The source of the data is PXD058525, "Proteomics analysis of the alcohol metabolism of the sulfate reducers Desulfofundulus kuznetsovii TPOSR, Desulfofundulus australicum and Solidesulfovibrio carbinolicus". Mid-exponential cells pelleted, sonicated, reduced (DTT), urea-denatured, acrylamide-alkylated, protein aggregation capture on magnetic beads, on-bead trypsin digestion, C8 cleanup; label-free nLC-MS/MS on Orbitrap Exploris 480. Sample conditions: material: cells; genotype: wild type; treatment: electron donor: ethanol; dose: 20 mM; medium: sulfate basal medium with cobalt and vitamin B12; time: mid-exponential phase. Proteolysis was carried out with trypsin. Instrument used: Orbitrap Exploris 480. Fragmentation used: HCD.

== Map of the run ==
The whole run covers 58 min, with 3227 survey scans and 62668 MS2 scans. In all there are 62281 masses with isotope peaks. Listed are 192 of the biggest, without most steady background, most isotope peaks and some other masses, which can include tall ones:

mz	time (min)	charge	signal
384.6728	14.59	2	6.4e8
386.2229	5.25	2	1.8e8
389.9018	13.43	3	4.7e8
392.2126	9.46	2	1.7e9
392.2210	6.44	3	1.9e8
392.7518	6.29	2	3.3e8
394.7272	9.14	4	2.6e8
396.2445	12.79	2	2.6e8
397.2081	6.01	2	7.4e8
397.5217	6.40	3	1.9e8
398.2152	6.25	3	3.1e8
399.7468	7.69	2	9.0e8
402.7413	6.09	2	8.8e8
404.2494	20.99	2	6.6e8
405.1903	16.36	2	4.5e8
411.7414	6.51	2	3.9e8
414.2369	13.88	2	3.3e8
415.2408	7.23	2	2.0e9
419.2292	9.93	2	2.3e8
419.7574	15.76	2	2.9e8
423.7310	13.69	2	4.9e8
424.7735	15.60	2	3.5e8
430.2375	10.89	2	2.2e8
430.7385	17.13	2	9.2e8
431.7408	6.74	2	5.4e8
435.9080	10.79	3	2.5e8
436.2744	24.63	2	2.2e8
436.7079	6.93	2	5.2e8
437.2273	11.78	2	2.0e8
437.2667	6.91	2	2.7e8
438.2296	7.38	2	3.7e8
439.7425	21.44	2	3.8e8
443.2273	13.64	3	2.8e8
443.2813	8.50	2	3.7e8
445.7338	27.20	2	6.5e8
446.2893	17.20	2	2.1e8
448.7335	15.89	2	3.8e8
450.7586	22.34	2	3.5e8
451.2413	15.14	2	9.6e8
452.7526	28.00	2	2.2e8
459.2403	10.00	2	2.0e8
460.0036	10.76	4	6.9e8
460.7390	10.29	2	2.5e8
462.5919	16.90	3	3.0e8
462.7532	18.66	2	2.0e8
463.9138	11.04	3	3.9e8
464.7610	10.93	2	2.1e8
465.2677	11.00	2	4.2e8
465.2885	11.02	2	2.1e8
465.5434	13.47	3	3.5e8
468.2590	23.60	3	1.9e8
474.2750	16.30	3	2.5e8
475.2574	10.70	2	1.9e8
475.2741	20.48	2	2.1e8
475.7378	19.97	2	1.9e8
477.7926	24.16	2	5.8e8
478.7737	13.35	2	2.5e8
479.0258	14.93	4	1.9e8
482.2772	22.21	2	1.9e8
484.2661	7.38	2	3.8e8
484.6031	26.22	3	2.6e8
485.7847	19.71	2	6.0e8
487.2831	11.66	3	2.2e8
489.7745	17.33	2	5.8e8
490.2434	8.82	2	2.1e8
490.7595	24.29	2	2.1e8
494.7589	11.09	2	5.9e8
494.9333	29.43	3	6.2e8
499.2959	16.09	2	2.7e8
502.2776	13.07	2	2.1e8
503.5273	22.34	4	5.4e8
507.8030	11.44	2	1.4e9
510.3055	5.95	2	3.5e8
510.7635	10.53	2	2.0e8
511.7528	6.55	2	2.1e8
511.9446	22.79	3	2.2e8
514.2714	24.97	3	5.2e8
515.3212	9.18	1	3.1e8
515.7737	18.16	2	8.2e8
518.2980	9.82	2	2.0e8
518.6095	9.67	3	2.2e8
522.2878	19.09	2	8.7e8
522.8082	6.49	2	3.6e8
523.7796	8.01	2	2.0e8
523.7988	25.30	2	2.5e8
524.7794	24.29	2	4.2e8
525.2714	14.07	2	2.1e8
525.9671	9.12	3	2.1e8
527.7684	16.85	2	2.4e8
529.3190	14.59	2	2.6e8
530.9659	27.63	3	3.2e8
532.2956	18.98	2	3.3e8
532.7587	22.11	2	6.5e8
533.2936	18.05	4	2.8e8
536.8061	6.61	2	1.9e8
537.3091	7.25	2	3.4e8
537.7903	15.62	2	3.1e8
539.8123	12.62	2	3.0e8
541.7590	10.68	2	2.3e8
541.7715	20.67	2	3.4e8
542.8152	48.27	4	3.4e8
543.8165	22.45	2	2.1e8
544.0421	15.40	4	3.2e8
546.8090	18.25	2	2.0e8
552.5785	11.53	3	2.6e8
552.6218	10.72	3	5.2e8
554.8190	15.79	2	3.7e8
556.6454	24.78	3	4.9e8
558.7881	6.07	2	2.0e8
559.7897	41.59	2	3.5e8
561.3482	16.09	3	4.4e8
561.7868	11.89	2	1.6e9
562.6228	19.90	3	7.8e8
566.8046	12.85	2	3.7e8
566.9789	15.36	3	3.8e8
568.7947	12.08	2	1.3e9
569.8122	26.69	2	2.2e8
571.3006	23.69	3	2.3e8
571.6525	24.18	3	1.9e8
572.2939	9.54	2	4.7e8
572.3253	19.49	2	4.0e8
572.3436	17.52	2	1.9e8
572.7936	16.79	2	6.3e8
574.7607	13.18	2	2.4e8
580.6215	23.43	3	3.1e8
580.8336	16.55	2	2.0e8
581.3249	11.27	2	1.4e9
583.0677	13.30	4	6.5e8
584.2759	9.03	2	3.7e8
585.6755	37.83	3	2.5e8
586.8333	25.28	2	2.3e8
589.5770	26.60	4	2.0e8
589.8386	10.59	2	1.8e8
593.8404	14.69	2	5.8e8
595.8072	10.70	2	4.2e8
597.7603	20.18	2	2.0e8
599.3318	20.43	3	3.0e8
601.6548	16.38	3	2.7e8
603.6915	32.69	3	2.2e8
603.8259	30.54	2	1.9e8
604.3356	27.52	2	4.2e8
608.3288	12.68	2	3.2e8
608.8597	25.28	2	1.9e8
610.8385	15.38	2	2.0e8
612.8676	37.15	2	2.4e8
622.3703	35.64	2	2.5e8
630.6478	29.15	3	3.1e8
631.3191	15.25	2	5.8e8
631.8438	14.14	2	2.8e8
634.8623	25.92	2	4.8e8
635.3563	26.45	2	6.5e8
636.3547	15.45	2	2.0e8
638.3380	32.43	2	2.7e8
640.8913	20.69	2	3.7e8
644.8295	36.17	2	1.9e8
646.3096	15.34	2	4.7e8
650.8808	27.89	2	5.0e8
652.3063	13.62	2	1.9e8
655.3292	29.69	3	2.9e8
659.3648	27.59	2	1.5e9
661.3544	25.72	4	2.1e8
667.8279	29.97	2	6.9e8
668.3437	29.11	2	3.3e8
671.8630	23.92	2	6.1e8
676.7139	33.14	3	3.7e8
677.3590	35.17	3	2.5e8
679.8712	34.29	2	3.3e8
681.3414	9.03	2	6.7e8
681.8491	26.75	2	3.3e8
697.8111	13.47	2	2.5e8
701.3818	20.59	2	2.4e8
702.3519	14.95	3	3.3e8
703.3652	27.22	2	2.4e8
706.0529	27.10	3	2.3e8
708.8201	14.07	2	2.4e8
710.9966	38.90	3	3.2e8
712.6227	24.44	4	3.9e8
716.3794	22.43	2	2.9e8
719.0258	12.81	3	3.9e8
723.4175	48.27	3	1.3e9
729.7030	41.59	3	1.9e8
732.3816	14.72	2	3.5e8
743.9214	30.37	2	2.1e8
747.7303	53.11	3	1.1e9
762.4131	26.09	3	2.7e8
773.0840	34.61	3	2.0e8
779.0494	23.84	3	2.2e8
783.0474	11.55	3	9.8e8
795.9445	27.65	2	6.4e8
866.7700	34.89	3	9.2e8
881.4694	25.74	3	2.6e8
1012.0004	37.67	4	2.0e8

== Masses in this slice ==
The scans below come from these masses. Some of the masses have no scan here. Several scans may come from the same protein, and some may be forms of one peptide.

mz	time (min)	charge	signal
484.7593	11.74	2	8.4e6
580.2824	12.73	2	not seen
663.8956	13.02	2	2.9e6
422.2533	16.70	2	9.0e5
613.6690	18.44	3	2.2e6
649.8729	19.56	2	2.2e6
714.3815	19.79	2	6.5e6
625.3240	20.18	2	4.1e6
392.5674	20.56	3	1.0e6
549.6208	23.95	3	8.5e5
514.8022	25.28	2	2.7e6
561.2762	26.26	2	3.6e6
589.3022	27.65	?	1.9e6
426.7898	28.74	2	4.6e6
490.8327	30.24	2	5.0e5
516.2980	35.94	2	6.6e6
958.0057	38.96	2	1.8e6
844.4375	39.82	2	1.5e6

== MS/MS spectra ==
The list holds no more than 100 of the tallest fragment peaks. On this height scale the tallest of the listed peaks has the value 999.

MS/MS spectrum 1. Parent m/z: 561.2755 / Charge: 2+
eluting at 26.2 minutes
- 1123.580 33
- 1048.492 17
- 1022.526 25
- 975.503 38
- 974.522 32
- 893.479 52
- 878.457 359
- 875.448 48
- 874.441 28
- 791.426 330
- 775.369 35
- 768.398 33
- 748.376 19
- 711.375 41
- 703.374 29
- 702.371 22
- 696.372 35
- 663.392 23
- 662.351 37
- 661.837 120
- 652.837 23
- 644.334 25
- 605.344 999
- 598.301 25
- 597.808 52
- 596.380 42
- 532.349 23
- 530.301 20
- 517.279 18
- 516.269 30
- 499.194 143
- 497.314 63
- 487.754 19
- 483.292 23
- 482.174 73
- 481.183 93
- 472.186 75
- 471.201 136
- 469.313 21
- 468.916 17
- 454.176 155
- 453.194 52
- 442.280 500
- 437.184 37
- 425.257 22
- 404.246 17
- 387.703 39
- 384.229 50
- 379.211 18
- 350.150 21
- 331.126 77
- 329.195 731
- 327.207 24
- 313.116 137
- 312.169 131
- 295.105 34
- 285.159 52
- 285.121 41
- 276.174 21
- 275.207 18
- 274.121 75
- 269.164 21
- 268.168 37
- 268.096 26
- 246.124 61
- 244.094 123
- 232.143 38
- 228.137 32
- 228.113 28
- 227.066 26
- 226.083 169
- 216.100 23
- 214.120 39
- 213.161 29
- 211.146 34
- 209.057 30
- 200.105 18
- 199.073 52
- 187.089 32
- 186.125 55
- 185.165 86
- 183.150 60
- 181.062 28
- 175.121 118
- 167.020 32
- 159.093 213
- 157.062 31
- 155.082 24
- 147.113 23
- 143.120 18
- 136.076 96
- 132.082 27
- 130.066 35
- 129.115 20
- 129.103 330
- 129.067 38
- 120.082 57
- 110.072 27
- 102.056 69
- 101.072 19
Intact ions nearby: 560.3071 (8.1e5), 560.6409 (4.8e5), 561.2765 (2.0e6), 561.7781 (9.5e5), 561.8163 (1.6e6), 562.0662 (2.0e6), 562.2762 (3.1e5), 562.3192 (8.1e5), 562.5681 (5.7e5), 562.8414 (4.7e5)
Matched peaks: a1+ (102.056) | imm. R (129.115) | imm. Y (136.076) | int. PG (155.082) | imm. W (159.093) | y1+ (175.121) | int. LP-CO (183.150) | int. LP (211.146) | a2+ (216.100) | b2-H2O+ (226.083) | b2-NH3+ (227.066) | y2+ (232.143) | b2+ (244.094) | int. SW-CO (246.124) | int. LPG (268.168) | int. SW (274.121) | y3-NH3+ (312.169) | b3-H2O+ (313.116) | y3+ (329.195) | b3+ (331.126) | int. WY (350.150) | y6-NH3++ (387.703) | y4-NH3+ (425.257) | int. SWY (437.184) | y4+ (442.280) | y8-H2O++ (487.754) | b4-H2O+ (499.194) | y5+ (605.344) | y6+ (791.426) | y7+ (878.457)
Sequences that fit:
#1 ENSWYLPGR (confident, 99%)
Likely co-fragmented peptide: IVGGVAVINVGAATETEMKEKK/4 at m/z 561.81, with y1+ (147.113) | b2+ (213.161) | y2+ (275.207) | b4+ (327.207) | b6+ (497.314) | y4+ (532.349) | b7+ (596.380) | y5+ (663.392) | y7+ (893.479) | y8+ (1022.526) | y9+ (1123.580)

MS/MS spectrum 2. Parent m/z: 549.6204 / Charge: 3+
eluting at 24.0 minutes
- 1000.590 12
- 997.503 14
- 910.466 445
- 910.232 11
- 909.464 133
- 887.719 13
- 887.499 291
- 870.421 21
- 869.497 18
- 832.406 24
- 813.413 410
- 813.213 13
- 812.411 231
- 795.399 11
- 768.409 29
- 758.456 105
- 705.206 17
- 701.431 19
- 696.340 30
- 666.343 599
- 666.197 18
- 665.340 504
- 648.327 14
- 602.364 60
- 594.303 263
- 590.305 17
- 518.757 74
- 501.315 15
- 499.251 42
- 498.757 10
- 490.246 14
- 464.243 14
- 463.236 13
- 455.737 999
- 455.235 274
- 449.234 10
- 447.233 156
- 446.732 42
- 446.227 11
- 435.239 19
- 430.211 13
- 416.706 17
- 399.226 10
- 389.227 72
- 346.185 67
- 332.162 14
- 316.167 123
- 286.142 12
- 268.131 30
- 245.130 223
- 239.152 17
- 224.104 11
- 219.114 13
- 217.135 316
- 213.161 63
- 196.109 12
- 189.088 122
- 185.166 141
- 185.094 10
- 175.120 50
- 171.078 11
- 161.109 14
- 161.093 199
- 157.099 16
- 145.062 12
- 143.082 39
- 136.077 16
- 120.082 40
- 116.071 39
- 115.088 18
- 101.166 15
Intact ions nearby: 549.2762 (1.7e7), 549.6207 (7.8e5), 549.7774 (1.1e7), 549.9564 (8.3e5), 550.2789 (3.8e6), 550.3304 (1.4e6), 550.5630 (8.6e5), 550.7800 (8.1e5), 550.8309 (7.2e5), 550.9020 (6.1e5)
Matched peaks: imm. F (120.082) | y1+ (175.120) | b2-NH3+ (239.152) | y6++ (389.227) | y7++ (446.732) | y9++ (590.305) | y11++ (696.340) | b7+ (870.421)
Sequences that fit:
#1 VRPDWTDDRAFLR (tentative, 45%)
Likely co-fragmented peptide: TSPFAFTGNR/2 at m/z 549.28, with b2+ (189.088) | b3+ (286.142) | y3+ (346.185) | y4+ (447.233) | y5+ (594.303) | y6+ (665.340) | y7+ (812.411) | y8+ (909.464)

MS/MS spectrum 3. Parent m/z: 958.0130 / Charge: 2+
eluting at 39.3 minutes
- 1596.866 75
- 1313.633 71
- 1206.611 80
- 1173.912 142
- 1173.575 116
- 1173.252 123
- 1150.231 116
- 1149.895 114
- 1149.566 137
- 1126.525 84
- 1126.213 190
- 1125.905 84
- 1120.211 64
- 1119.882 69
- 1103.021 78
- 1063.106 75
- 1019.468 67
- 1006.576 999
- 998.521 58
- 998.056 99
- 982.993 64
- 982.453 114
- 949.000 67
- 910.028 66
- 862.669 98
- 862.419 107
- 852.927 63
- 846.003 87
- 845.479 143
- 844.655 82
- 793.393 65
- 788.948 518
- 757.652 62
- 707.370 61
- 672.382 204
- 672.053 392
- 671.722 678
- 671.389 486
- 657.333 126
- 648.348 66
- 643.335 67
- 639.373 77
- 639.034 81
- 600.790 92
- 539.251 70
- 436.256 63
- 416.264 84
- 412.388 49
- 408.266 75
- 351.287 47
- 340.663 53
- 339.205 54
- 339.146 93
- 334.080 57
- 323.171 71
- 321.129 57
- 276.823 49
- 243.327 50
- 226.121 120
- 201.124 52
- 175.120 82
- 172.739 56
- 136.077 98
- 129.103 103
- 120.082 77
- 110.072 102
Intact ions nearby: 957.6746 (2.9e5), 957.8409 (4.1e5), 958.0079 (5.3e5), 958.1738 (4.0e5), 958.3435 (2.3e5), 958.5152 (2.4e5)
Matched peaks: none made
Sequences that fit: no confident match

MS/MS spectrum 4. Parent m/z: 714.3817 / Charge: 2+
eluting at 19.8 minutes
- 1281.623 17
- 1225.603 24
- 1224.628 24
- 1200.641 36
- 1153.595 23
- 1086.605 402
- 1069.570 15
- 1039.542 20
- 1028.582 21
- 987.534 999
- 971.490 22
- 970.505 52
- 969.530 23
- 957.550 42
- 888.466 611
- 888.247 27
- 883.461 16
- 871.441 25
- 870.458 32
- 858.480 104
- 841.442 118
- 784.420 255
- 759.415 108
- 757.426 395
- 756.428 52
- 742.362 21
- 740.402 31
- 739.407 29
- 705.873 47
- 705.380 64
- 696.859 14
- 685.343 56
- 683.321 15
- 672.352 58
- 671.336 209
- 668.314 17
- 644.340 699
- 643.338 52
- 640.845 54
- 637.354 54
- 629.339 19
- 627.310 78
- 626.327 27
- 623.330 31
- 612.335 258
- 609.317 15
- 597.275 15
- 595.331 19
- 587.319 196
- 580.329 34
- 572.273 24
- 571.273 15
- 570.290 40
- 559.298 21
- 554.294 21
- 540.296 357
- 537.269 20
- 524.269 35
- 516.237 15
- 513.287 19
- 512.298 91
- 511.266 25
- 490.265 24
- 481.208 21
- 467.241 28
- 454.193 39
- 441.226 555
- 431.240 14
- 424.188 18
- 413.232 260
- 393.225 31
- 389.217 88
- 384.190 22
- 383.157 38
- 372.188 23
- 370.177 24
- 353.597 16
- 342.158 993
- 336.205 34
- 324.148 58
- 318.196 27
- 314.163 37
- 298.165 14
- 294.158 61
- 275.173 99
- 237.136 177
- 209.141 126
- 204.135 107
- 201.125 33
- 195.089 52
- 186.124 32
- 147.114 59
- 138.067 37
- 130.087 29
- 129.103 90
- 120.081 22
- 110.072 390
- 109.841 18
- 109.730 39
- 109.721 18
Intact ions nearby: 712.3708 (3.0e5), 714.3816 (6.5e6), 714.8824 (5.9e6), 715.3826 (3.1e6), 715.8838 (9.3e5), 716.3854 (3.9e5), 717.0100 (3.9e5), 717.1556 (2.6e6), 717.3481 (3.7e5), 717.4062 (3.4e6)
Matched peaks: imm. H (110.072) | imm. F (120.081) | y1-H2O+ (129.103) | y1-NH3+ (130.087) | y1+ (147.114) | y2-H2O+ (186.124) | int. GH (195.089) | y2+ (204.135) | int. HV-CO (209.141) | int. HV (237.136) | y3+ (275.173) | int. GHV (294.158) | a3+ (314.163) | b3-H2O+ (324.148) | int. HVV (336.205) | b3+ (342.158) | y4-NH3+ (372.188) | int. PTNA (384.190) | y4+ (389.217) | int. GHVV (393.225) | a4+ (413.232) | b4+ (441.226) | y5+ (490.265) | b10-H2O++ (511.266) | a5+ (512.298) | b5+ (540.296) | y6-NH3+ (570.290) | y6+ (587.319) | y12++ (612.335) | y7-H2O+ (626.327) | y7-NH3+ (627.310) | y13++ (640.845) | a6+ (643.338) | y7+ (644.340) | b6+ (671.336) | parent-H2O++ (705.380) | parent-NH3++ (705.873) | y8-H2O+ (739.407) | y8-NH3+ (740.402) | a7+ (756.428) | y8+ (757.426) | b7+ (784.420) | b8+ (841.442) | y9-H2O+ (870.458) | y9-NH3+ (871.441) | y9+ (888.466) | y10-H2O+ (969.530) | y10-NH3+ (970.505) | y10+ (987.534) | b10+ (1039.542) | y11-NH3+ (1069.570) | y11+ (1086.605) | b11+ (1153.595) | b12+ (1224.628)
Sequences that fit:
#1 FGHVVMLGPTNAGK (confident, 99%)
Likely co-fragmented peptide: EVGDAVVSIQGQAR/2 at m/z 714.88, with y4+ (431.240) | y5+ (559.298) | b6+ (571.273) | y7+ (759.415) | y8+ (858.480) | y9+ (957.550) | y12+ (1200.641)

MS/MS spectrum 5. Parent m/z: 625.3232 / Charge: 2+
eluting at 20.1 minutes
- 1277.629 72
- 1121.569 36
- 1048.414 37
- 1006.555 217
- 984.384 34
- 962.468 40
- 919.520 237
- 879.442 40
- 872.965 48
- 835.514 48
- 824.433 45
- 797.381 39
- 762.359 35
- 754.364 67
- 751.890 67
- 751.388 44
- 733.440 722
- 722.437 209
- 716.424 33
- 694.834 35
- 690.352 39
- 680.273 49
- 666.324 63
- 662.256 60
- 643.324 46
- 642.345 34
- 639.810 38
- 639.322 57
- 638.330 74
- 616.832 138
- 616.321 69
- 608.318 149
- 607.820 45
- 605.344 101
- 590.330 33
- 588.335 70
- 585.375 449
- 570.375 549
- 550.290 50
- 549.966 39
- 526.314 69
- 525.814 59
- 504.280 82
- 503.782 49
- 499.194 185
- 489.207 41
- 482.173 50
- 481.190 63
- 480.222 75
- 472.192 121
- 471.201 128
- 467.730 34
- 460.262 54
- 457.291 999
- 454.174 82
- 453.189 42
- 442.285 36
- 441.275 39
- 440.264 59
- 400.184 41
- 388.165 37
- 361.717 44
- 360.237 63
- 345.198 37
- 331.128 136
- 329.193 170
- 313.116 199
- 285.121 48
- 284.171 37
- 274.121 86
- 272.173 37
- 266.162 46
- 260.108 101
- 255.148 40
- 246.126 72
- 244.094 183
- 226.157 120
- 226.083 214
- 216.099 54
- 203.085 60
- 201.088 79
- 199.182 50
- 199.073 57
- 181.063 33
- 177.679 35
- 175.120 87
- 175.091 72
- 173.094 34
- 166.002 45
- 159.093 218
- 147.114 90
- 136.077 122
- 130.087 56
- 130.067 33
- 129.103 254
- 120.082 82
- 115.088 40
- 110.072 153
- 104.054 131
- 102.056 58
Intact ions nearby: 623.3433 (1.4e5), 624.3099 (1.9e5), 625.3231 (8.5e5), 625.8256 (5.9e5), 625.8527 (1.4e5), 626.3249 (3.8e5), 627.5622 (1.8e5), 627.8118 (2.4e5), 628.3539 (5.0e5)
Against scan 1, the neutral mass is about 128.10 Da heavier. Recurring here: that scan's b2+ and b3+. Shifted by that mass: scan 1's y2+ to 360.237 (y3+ here), y3+ to 457.291 (y4+ here), y4+ to 570.375 (y5+ here), y5+ to 733.440 (y6+ here), y6+ to 919.520 (y7+ here).
Matched peaks: a1+ (102.056) | y1-H2O+ (129.103) | y1-NH3+ (130.087) | imm. Y (136.077) | y1+ (147.114) | imm. W (159.093) | a2+ (216.099) | b2-H2O+ (226.083) | b2+ (244.094) | int. SW-CO (246.126) | int. SW (274.121) | b3-H2O+ (313.116) | b3+ (331.128) | y3+ (360.237) | int. NSW (388.165) | y4-NH3+ (440.264) | y4+ (457.291) | y7++ (460.262) | b4-H2O+ (499.194) | y8++ (503.782) | y5+ (570.375) | parent-H2O++ (616.321) | b5-H2O+ (662.256) | b5+ (680.273) | y6+ (733.440) | y7+ (919.520) | y8+ (1006.555)
Sequences that fit:
#1 ENSWYLPGRK (confident, 99%)

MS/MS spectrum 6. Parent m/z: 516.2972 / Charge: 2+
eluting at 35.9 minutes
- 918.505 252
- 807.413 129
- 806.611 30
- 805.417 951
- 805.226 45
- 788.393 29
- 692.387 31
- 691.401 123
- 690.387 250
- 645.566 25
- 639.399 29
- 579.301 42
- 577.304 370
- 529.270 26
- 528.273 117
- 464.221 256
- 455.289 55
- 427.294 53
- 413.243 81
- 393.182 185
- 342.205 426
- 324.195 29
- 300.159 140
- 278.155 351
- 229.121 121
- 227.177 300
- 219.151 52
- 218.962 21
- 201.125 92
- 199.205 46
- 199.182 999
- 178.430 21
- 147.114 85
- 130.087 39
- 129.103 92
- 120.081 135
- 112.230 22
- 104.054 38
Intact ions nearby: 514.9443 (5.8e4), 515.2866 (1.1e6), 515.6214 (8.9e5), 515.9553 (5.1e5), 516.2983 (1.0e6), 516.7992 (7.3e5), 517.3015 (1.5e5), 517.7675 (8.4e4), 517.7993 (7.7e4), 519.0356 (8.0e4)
Matched peaks: imm. M (104.054) | y1-H2O+ (129.103) | y1-NH3+ (130.087) | y1+ (147.114) | a2+ (199.182) | int. LD-CO (201.125) | b2+ (227.177) | int. LD (229.121) | y2+ (278.155) | int. LAD (300.159) | b3-H2O+ (324.195) | b3+ (342.205) | y3+ (393.182) | int. DILA (413.243) | a4+ (427.294) | b4+ (455.289) | y4+ (464.221) | y5+ (577.304) | y6+ (690.387) | y7-NH3+ (788.393) | y7+ (805.417) | y8+ (918.505)
Sequences that fit:
#1 LLDILADMK (confident, 99%)

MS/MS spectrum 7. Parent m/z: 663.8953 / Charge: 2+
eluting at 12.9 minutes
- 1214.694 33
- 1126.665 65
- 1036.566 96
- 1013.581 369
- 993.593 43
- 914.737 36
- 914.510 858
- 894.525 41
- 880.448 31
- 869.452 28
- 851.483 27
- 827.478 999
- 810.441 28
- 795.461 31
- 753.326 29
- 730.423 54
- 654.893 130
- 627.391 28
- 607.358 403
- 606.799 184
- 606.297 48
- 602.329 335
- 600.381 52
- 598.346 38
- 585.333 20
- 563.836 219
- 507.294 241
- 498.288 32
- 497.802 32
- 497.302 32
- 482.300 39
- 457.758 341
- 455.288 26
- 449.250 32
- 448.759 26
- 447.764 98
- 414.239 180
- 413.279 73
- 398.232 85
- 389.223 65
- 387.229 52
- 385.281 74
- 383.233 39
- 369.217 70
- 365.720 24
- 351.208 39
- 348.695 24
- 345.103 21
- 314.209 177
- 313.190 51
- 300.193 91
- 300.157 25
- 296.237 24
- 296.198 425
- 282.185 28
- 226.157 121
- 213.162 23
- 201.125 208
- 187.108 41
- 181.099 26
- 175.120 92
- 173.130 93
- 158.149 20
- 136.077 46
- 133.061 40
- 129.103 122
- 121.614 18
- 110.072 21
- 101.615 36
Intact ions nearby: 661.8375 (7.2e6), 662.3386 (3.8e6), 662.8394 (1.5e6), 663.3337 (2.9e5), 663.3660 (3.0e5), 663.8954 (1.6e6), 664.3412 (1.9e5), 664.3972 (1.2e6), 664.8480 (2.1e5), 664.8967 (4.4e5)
Matched peaks: a2+ (173.130) | y1+ (175.120) | int. VS (187.108) | b2+ (201.125) | int. IV (213.162) | int. PK (226.157) | int. SIV-H2O (282.185) | b3-H2O+ (296.198) | int. SIV (300.193) | int. SPK (313.190) | b3+ (314.209) | y6++ (365.720) | a4+ (385.281) | int. SIVS (387.229) | b4+ (413.279) | y7++ (414.239) | y8-NH3++ (449.250) | y8++ (457.758) | b5-H2O+ (482.300) | y9-H2O++ (498.288) | y9++ (507.294) | y10++ (563.836) | y11-H2O++ (598.346) | y5+ (602.329) | y11++ (607.358) | parent-H2O++ (654.893) | y6+ (730.423) | y7+ (827.478) | y8+ (914.510) | y9+ (1013.581) | y10+ (1126.665)
Sequences that fit:
#1 ISIVSPKPQTTR (confident, 99%)

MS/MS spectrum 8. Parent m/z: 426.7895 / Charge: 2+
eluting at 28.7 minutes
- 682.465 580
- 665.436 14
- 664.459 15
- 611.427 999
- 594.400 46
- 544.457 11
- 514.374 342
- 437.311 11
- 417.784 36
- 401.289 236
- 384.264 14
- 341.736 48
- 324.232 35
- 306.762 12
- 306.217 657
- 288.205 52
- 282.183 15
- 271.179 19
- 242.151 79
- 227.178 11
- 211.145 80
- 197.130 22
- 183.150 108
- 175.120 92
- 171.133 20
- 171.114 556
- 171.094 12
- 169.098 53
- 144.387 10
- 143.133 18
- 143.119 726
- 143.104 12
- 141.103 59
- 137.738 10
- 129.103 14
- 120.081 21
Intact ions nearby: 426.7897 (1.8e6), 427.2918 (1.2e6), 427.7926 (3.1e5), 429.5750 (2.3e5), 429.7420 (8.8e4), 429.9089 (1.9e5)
Matched peaks: int. AP-CO (141.103) | a2+ (143.119) | int. AP (169.098) | b2+ (171.114) | y1+ (175.120) | int. PL-CO (183.150) | int. PL (211.145) | int. LL (227.178) | b3+ (242.151) | y2-NH3+ (271.179) | int. IAP (282.183) | y2+ (288.205) | y5++ (306.217) | int. PLL (324.232) | y6++ (341.736) | y3-NH3+ (384.264) | y3+ (401.289) | parent-H2O++ (417.784) | y4+ (514.374) | y5-NH3+ (594.400) | y5+ (611.427) | y6-NH3+ (665.436) | y6+ (682.465)
Sequences that fit:
#1 GIAPLLLR (confident, 99%)

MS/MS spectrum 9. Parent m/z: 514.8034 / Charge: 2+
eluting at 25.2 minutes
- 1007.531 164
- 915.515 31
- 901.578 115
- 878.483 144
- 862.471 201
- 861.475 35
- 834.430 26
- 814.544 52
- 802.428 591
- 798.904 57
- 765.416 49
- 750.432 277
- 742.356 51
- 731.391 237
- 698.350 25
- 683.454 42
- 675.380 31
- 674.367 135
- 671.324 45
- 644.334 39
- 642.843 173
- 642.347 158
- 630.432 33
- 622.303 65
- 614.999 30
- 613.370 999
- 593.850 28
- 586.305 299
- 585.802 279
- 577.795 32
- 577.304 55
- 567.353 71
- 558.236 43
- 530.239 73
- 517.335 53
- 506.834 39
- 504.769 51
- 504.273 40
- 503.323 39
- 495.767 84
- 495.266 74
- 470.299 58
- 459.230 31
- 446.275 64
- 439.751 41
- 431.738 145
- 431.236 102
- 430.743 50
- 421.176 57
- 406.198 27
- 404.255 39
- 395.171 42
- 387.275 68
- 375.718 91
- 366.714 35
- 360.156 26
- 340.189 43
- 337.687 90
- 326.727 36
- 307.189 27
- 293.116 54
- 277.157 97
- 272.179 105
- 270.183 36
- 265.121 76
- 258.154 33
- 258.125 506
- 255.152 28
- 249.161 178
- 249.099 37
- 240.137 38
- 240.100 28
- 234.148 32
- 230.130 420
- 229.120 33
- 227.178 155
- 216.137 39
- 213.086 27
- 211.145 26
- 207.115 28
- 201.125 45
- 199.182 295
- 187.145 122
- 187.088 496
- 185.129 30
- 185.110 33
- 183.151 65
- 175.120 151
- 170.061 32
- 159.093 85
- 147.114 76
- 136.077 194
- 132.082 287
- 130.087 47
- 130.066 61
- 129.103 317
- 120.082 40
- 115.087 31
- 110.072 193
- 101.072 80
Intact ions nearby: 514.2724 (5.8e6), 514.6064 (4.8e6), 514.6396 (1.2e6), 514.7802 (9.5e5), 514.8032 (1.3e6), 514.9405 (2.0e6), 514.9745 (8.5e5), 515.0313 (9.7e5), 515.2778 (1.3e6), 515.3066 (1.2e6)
Matched peaks: y1+ (175.120) | a2+ (199.182) | b2+ (227.178) | y2-H2O+ (258.154) | y6++ (337.687) | y4+ (446.275) | y6+ (674.367) | y7+ (731.391) | y8+ (802.428) | y9+ (915.515)
Sequences that fit:
#1 LLAGPMGLTR (confident, 99%)
Likely co-fragmented peptide: VEKIPLPDFVKEK/3 at m/z 514.64, with y1+ (147.114) | b2+ (229.120) | y3+ (404.255) | b4+ (470.299) | y4+ (503.323) | b5+ (567.353) | y6+ (765.416) | y7+ (862.471)

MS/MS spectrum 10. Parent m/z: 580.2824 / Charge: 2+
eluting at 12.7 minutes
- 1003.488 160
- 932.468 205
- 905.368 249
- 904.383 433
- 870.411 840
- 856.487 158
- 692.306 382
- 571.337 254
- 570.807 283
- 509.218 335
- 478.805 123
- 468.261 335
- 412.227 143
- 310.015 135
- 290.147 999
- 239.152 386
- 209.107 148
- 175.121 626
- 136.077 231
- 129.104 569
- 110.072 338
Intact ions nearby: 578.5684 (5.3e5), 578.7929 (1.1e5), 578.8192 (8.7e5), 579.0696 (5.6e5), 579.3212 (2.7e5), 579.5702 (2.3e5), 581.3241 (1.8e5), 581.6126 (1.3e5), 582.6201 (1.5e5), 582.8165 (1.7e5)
Matched peaks: y1+ (175.121) | b2-NH3+ (239.152) | y2+ (290.147) | b4+ (468.261) | y5+ (692.306) | b7+ (870.411) | y7+ (904.383)
Sequences that fit:
#1 VRPDWTDDR (confident, 99%)

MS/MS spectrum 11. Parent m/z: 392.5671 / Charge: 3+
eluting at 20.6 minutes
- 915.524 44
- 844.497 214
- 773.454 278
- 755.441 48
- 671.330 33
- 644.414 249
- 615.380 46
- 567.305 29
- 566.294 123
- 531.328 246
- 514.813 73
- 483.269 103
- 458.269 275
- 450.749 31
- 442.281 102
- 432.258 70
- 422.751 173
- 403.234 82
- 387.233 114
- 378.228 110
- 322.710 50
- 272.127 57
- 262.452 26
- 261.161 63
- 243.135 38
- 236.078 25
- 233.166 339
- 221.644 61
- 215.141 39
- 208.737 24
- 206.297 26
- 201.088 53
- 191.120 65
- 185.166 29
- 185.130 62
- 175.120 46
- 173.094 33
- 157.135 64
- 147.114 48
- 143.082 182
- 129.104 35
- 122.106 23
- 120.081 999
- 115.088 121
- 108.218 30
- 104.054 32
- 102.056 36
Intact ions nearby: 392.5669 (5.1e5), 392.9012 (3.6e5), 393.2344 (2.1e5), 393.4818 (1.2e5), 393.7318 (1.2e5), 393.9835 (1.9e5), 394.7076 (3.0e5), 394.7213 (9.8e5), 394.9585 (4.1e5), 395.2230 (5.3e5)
Matched peaks: imm. E (102.056) | int. AA-CO (115.088) | imm. F (120.081) | y1-H2O+ (129.104) | int. AA (143.082) | y1+ (147.114) | int. LA-CO (157.135) | int. AE-CO (173.094) | int. LA (185.130) | int. AE (201.088) | int. EI-CO (215.141) | a2+ (233.166) | int. EI (243.135) | b2+ (261.161) | int. AAE (272.127) | y5++ (322.710) | y6-H2O++ (378.228) | y6++ (387.233) | b4+ (403.234) | y7++ (422.751) | y3+ (432.258) | y8++ (458.269) | y9++ (514.813) | y4+ (531.328) | y5+ (644.414) | y6-H2O+ (755.441) | y6+ (773.454) | y7+ (844.497) | y8+ (915.524)
Sequences that fit:
#1 FLAAEIVREK (confident, 99%)

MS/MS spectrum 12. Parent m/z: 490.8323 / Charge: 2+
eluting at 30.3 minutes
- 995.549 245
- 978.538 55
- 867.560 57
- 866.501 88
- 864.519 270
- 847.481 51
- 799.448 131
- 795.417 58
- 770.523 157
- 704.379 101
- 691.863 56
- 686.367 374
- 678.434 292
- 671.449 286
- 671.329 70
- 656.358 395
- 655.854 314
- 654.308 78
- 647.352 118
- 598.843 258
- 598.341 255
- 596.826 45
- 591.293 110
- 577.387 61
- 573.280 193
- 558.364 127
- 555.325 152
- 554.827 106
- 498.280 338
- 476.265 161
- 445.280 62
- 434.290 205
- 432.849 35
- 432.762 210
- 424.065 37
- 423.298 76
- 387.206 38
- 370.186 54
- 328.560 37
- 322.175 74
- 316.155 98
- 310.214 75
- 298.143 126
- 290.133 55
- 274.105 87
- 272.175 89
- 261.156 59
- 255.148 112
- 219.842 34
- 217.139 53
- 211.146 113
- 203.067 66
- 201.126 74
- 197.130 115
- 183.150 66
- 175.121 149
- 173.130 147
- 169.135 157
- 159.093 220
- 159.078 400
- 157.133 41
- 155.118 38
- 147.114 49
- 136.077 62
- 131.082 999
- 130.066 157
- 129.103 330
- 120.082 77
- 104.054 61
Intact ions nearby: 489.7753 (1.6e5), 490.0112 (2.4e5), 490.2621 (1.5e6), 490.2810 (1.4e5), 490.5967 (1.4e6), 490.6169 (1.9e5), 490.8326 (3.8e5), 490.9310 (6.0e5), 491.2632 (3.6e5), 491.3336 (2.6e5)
Matched peaks: y1-H2O+ (129.103) | y1+ (147.114) | a2+ (183.150) | b2+ (211.146) | y2+ (261.156) | b3+ (310.214) | b4+ (423.298) | y8++ (434.290) | y4+ (445.280) | y5+ (558.364) | y6+ (671.449) | y7+ (770.523) | y8+ (867.560)
Sequences that fit:
#1 LPVLIALNK (fairly confident, 90%)

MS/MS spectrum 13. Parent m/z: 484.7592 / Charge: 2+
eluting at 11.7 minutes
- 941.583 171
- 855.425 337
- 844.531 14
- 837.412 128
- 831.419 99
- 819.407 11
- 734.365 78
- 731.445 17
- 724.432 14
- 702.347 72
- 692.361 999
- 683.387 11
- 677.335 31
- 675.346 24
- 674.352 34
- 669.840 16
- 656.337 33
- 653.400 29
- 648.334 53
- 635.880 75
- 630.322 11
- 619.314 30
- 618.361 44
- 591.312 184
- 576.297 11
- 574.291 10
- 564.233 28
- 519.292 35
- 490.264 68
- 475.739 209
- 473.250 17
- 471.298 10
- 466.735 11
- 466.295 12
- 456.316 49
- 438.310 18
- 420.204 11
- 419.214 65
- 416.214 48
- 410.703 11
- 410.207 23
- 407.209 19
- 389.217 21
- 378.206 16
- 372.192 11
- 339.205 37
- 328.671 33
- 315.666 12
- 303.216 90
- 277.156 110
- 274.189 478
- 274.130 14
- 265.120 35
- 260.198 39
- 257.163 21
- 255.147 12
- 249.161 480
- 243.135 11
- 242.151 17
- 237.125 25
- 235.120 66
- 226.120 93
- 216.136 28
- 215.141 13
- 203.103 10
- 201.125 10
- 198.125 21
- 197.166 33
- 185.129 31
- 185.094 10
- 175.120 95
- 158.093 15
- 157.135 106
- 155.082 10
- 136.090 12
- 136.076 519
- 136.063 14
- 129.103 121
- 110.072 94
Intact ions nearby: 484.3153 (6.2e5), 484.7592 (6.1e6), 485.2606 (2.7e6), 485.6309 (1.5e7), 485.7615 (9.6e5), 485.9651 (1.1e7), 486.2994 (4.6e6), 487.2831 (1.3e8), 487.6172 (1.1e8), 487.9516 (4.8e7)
Matched peaks: imm. Y (136.076) | y1-NH3+ (158.093) | y1+ (175.120) | int. TT-H2O (185.094) | int. TT (203.103) | y4-NH3++ (237.125) | a2+ (249.161) | y2-NH3+ (257.163) | int. YT (265.120) | y2+ (274.189) | b2+ (277.156) | y3-NH3+ (372.192) | b3+ (378.206) | y3+ (389.217) | y7-H2O++ (419.214) | y4+ (490.264) | y5-NH3+ (574.291) | y5+ (591.312) | y6-H2O+ (674.352) | y6+ (692.361) | y7-H2O+ (837.412) | y7+ (855.425)
Sequences that fit:
#1 IYTTTDVR (confident, 99%)

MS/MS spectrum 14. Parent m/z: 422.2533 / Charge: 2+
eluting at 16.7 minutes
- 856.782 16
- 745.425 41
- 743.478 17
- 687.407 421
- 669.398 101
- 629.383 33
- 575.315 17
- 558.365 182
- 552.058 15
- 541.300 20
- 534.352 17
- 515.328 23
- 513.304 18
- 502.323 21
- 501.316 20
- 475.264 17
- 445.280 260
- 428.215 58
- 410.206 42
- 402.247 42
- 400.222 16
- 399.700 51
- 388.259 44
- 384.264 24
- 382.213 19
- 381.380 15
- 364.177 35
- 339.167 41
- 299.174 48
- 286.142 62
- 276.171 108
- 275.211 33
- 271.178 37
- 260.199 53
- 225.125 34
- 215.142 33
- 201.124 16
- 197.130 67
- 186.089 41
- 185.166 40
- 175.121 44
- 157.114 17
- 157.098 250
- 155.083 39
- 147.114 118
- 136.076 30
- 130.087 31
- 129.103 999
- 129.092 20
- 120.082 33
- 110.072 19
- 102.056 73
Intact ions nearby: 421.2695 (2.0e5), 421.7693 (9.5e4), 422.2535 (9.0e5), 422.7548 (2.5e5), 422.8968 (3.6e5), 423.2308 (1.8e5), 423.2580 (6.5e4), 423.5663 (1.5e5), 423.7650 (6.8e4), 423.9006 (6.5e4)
Matched peaks: imm. E (102.056) | a2+ (129.103) | y1-NH3+ (130.087) | y1+ (147.114) | b2+ (157.098) | int. GGA (186.089) | y2+ (260.199) | b3+ (286.142) | int. LGGA (299.174) | y4+ (388.259) | y5+ (445.280) | y6+ (558.365) | y7-H2O+ (669.398) | y7+ (687.407)
Sequences that fit:
#1 GVELGGAIK (confident, 98%)

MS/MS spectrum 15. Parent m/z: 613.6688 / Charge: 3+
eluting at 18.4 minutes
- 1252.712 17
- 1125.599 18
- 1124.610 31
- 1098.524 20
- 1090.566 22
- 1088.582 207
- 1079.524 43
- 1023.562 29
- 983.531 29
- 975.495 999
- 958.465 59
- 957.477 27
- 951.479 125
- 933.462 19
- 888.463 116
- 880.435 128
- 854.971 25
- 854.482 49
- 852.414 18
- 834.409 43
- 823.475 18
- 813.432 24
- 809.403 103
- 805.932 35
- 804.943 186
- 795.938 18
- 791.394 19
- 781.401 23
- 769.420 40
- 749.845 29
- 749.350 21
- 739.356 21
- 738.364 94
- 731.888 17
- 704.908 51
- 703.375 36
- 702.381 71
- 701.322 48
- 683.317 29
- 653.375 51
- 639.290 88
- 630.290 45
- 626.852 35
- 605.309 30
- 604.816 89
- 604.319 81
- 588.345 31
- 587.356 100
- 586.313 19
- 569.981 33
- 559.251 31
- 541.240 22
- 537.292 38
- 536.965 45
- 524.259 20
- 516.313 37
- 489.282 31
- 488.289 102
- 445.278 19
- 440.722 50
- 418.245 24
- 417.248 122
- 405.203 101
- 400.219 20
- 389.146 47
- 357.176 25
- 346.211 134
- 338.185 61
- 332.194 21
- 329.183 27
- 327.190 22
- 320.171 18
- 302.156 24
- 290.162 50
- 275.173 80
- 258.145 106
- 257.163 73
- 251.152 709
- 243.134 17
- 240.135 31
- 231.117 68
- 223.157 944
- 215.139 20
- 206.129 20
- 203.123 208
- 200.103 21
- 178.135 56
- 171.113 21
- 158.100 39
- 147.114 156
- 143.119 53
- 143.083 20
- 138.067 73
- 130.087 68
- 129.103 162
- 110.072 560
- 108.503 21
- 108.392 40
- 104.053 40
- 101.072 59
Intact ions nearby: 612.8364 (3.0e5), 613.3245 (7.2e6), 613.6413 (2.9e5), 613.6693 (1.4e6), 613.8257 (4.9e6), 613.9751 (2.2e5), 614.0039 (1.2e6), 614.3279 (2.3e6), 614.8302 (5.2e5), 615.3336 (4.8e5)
Matched peaks: imm. Q (101.072) | imm. M (104.053) | imm. H (110.072) | y1-H2O+ (129.103) | y1-NH3+ (130.087) | y1+ (147.114) | a2+ (203.123) | b2+ (231.117) | y2-H2O+ (257.163) | y2-NH3+ (258.145) | y2+ (275.173) | b3+ (302.156) | y6++ (327.190) | y3+ (332.194) | int. VAEG (357.176) | y4+ (445.278) | y5+ (516.313) | y16+++ (536.965) | y12++ (626.852) | y6+ (653.375) | y14++ (704.908) | y15++ (769.420) | y16-H2O++ (795.938) | y16++ (804.943) | y8+ (823.475) | y17++ (854.482) | y10+ (1023.562) | y11+ (1124.610) | y12+ (1252.712)
Sequences that fit:
#1 MVAEGVKTAEAVHALGQK (confident, 99%)
Likely co-fragmented peptide: HISWDVAAAQK/2 at m/z 613.32, with b2+ (251.152) | b3+ (338.185) | y3+ (346.211) | y4+ (417.248) | b4+ (524.259) | y6+ (587.356) | b5+ (639.290) | y7+ (702.381) | b6+ (738.364) | b8+ (880.435) | y8+ (888.463) | y9+ (975.495) | b10+ (1079.524) | y10+ (1088.582)

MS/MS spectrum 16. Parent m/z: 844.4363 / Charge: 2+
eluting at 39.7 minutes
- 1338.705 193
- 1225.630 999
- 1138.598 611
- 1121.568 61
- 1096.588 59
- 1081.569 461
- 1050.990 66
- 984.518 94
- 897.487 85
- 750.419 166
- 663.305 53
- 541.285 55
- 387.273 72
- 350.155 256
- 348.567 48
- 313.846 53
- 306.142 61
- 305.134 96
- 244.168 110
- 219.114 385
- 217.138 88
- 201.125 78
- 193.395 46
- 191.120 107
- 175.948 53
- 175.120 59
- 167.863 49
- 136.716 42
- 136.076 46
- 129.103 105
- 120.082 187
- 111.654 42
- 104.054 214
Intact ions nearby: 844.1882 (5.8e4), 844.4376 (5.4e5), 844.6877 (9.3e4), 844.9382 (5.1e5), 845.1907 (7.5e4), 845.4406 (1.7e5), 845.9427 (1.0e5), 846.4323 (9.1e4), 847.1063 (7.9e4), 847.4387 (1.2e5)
Matched peaks: imm. M (104.054) | imm. F (120.082) | imm. Y (136.076) | y1+ (175.120) | a2+ (191.120) | int. LS (201.125) | b2+ (219.114) | b3+ (350.155) | y3+ (387.273) | y9++ (541.285) | y6+ (750.419) | y7+ (897.487) | y8+ (984.518) | y9+ (1081.569) | y10-NH3+ (1121.568) | y10+ (1138.598) | y11+ (1225.630) | y12+ (1338.705)
Sequences that fit:
#1 FAMLSGPSFAYEVIR (confident, 99%)

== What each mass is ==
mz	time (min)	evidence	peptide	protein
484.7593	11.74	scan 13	IYTTTDVR	gpsA
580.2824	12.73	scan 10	VRPDWTDDR	era
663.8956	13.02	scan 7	ISIVSPKPQTTR	era
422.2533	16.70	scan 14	GVELGGAIK	gpsA
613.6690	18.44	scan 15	MVAEGVKTAEAVHALGQK	gpsA
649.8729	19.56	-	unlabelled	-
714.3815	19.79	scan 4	FGHVVMLGPTNAGK	era
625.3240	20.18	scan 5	ENSWYLPGRK	gpsA
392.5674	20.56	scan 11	FLAAEIVREK	era
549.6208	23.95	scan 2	VRPDWTDDRAFLR (only a guess)	era, if the peptide is right
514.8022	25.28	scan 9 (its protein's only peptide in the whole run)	LLAGPMGLTR	NADH:quinone oxidoreductase/Mrp antiporter transmembrane domain-containing protein (A0A4P6HPX0) (rests on one peptide)
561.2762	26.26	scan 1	ENSWYLPGR	gpsA
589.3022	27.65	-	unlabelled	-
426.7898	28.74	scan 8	GIAPLLLR	era
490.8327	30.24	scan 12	LPVLIALNK	era
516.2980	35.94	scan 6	LLDILADMK	gpsA
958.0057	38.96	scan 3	unlabelled	-
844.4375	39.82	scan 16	FAMLSGPSFAYEVIR	gpsA

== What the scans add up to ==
- Scans 1, 5, 6, 13, 14, 15 and 16: 7 peptides of Glycerol-3-phosphate dehydrogenase [NAD(P)+] (gpsA, A0A4P6HQN9, Solidesulfovibrio carbinolicus). These scans cover residues 44-53, 130-144, 174-190 and 268-294 of its 330 residues.
- Scans 4, 7, 8, 10, 11 and 12: 6 peptides of GTPase Era (era, A0A4P6HPZ0, Solidesulfovibrio carbinolicus). These scans cover residues 7-20, 32-43, 71-78, 122-130, 197-206 and 287-295 of its 305 residues. Scan 2 may belong here too.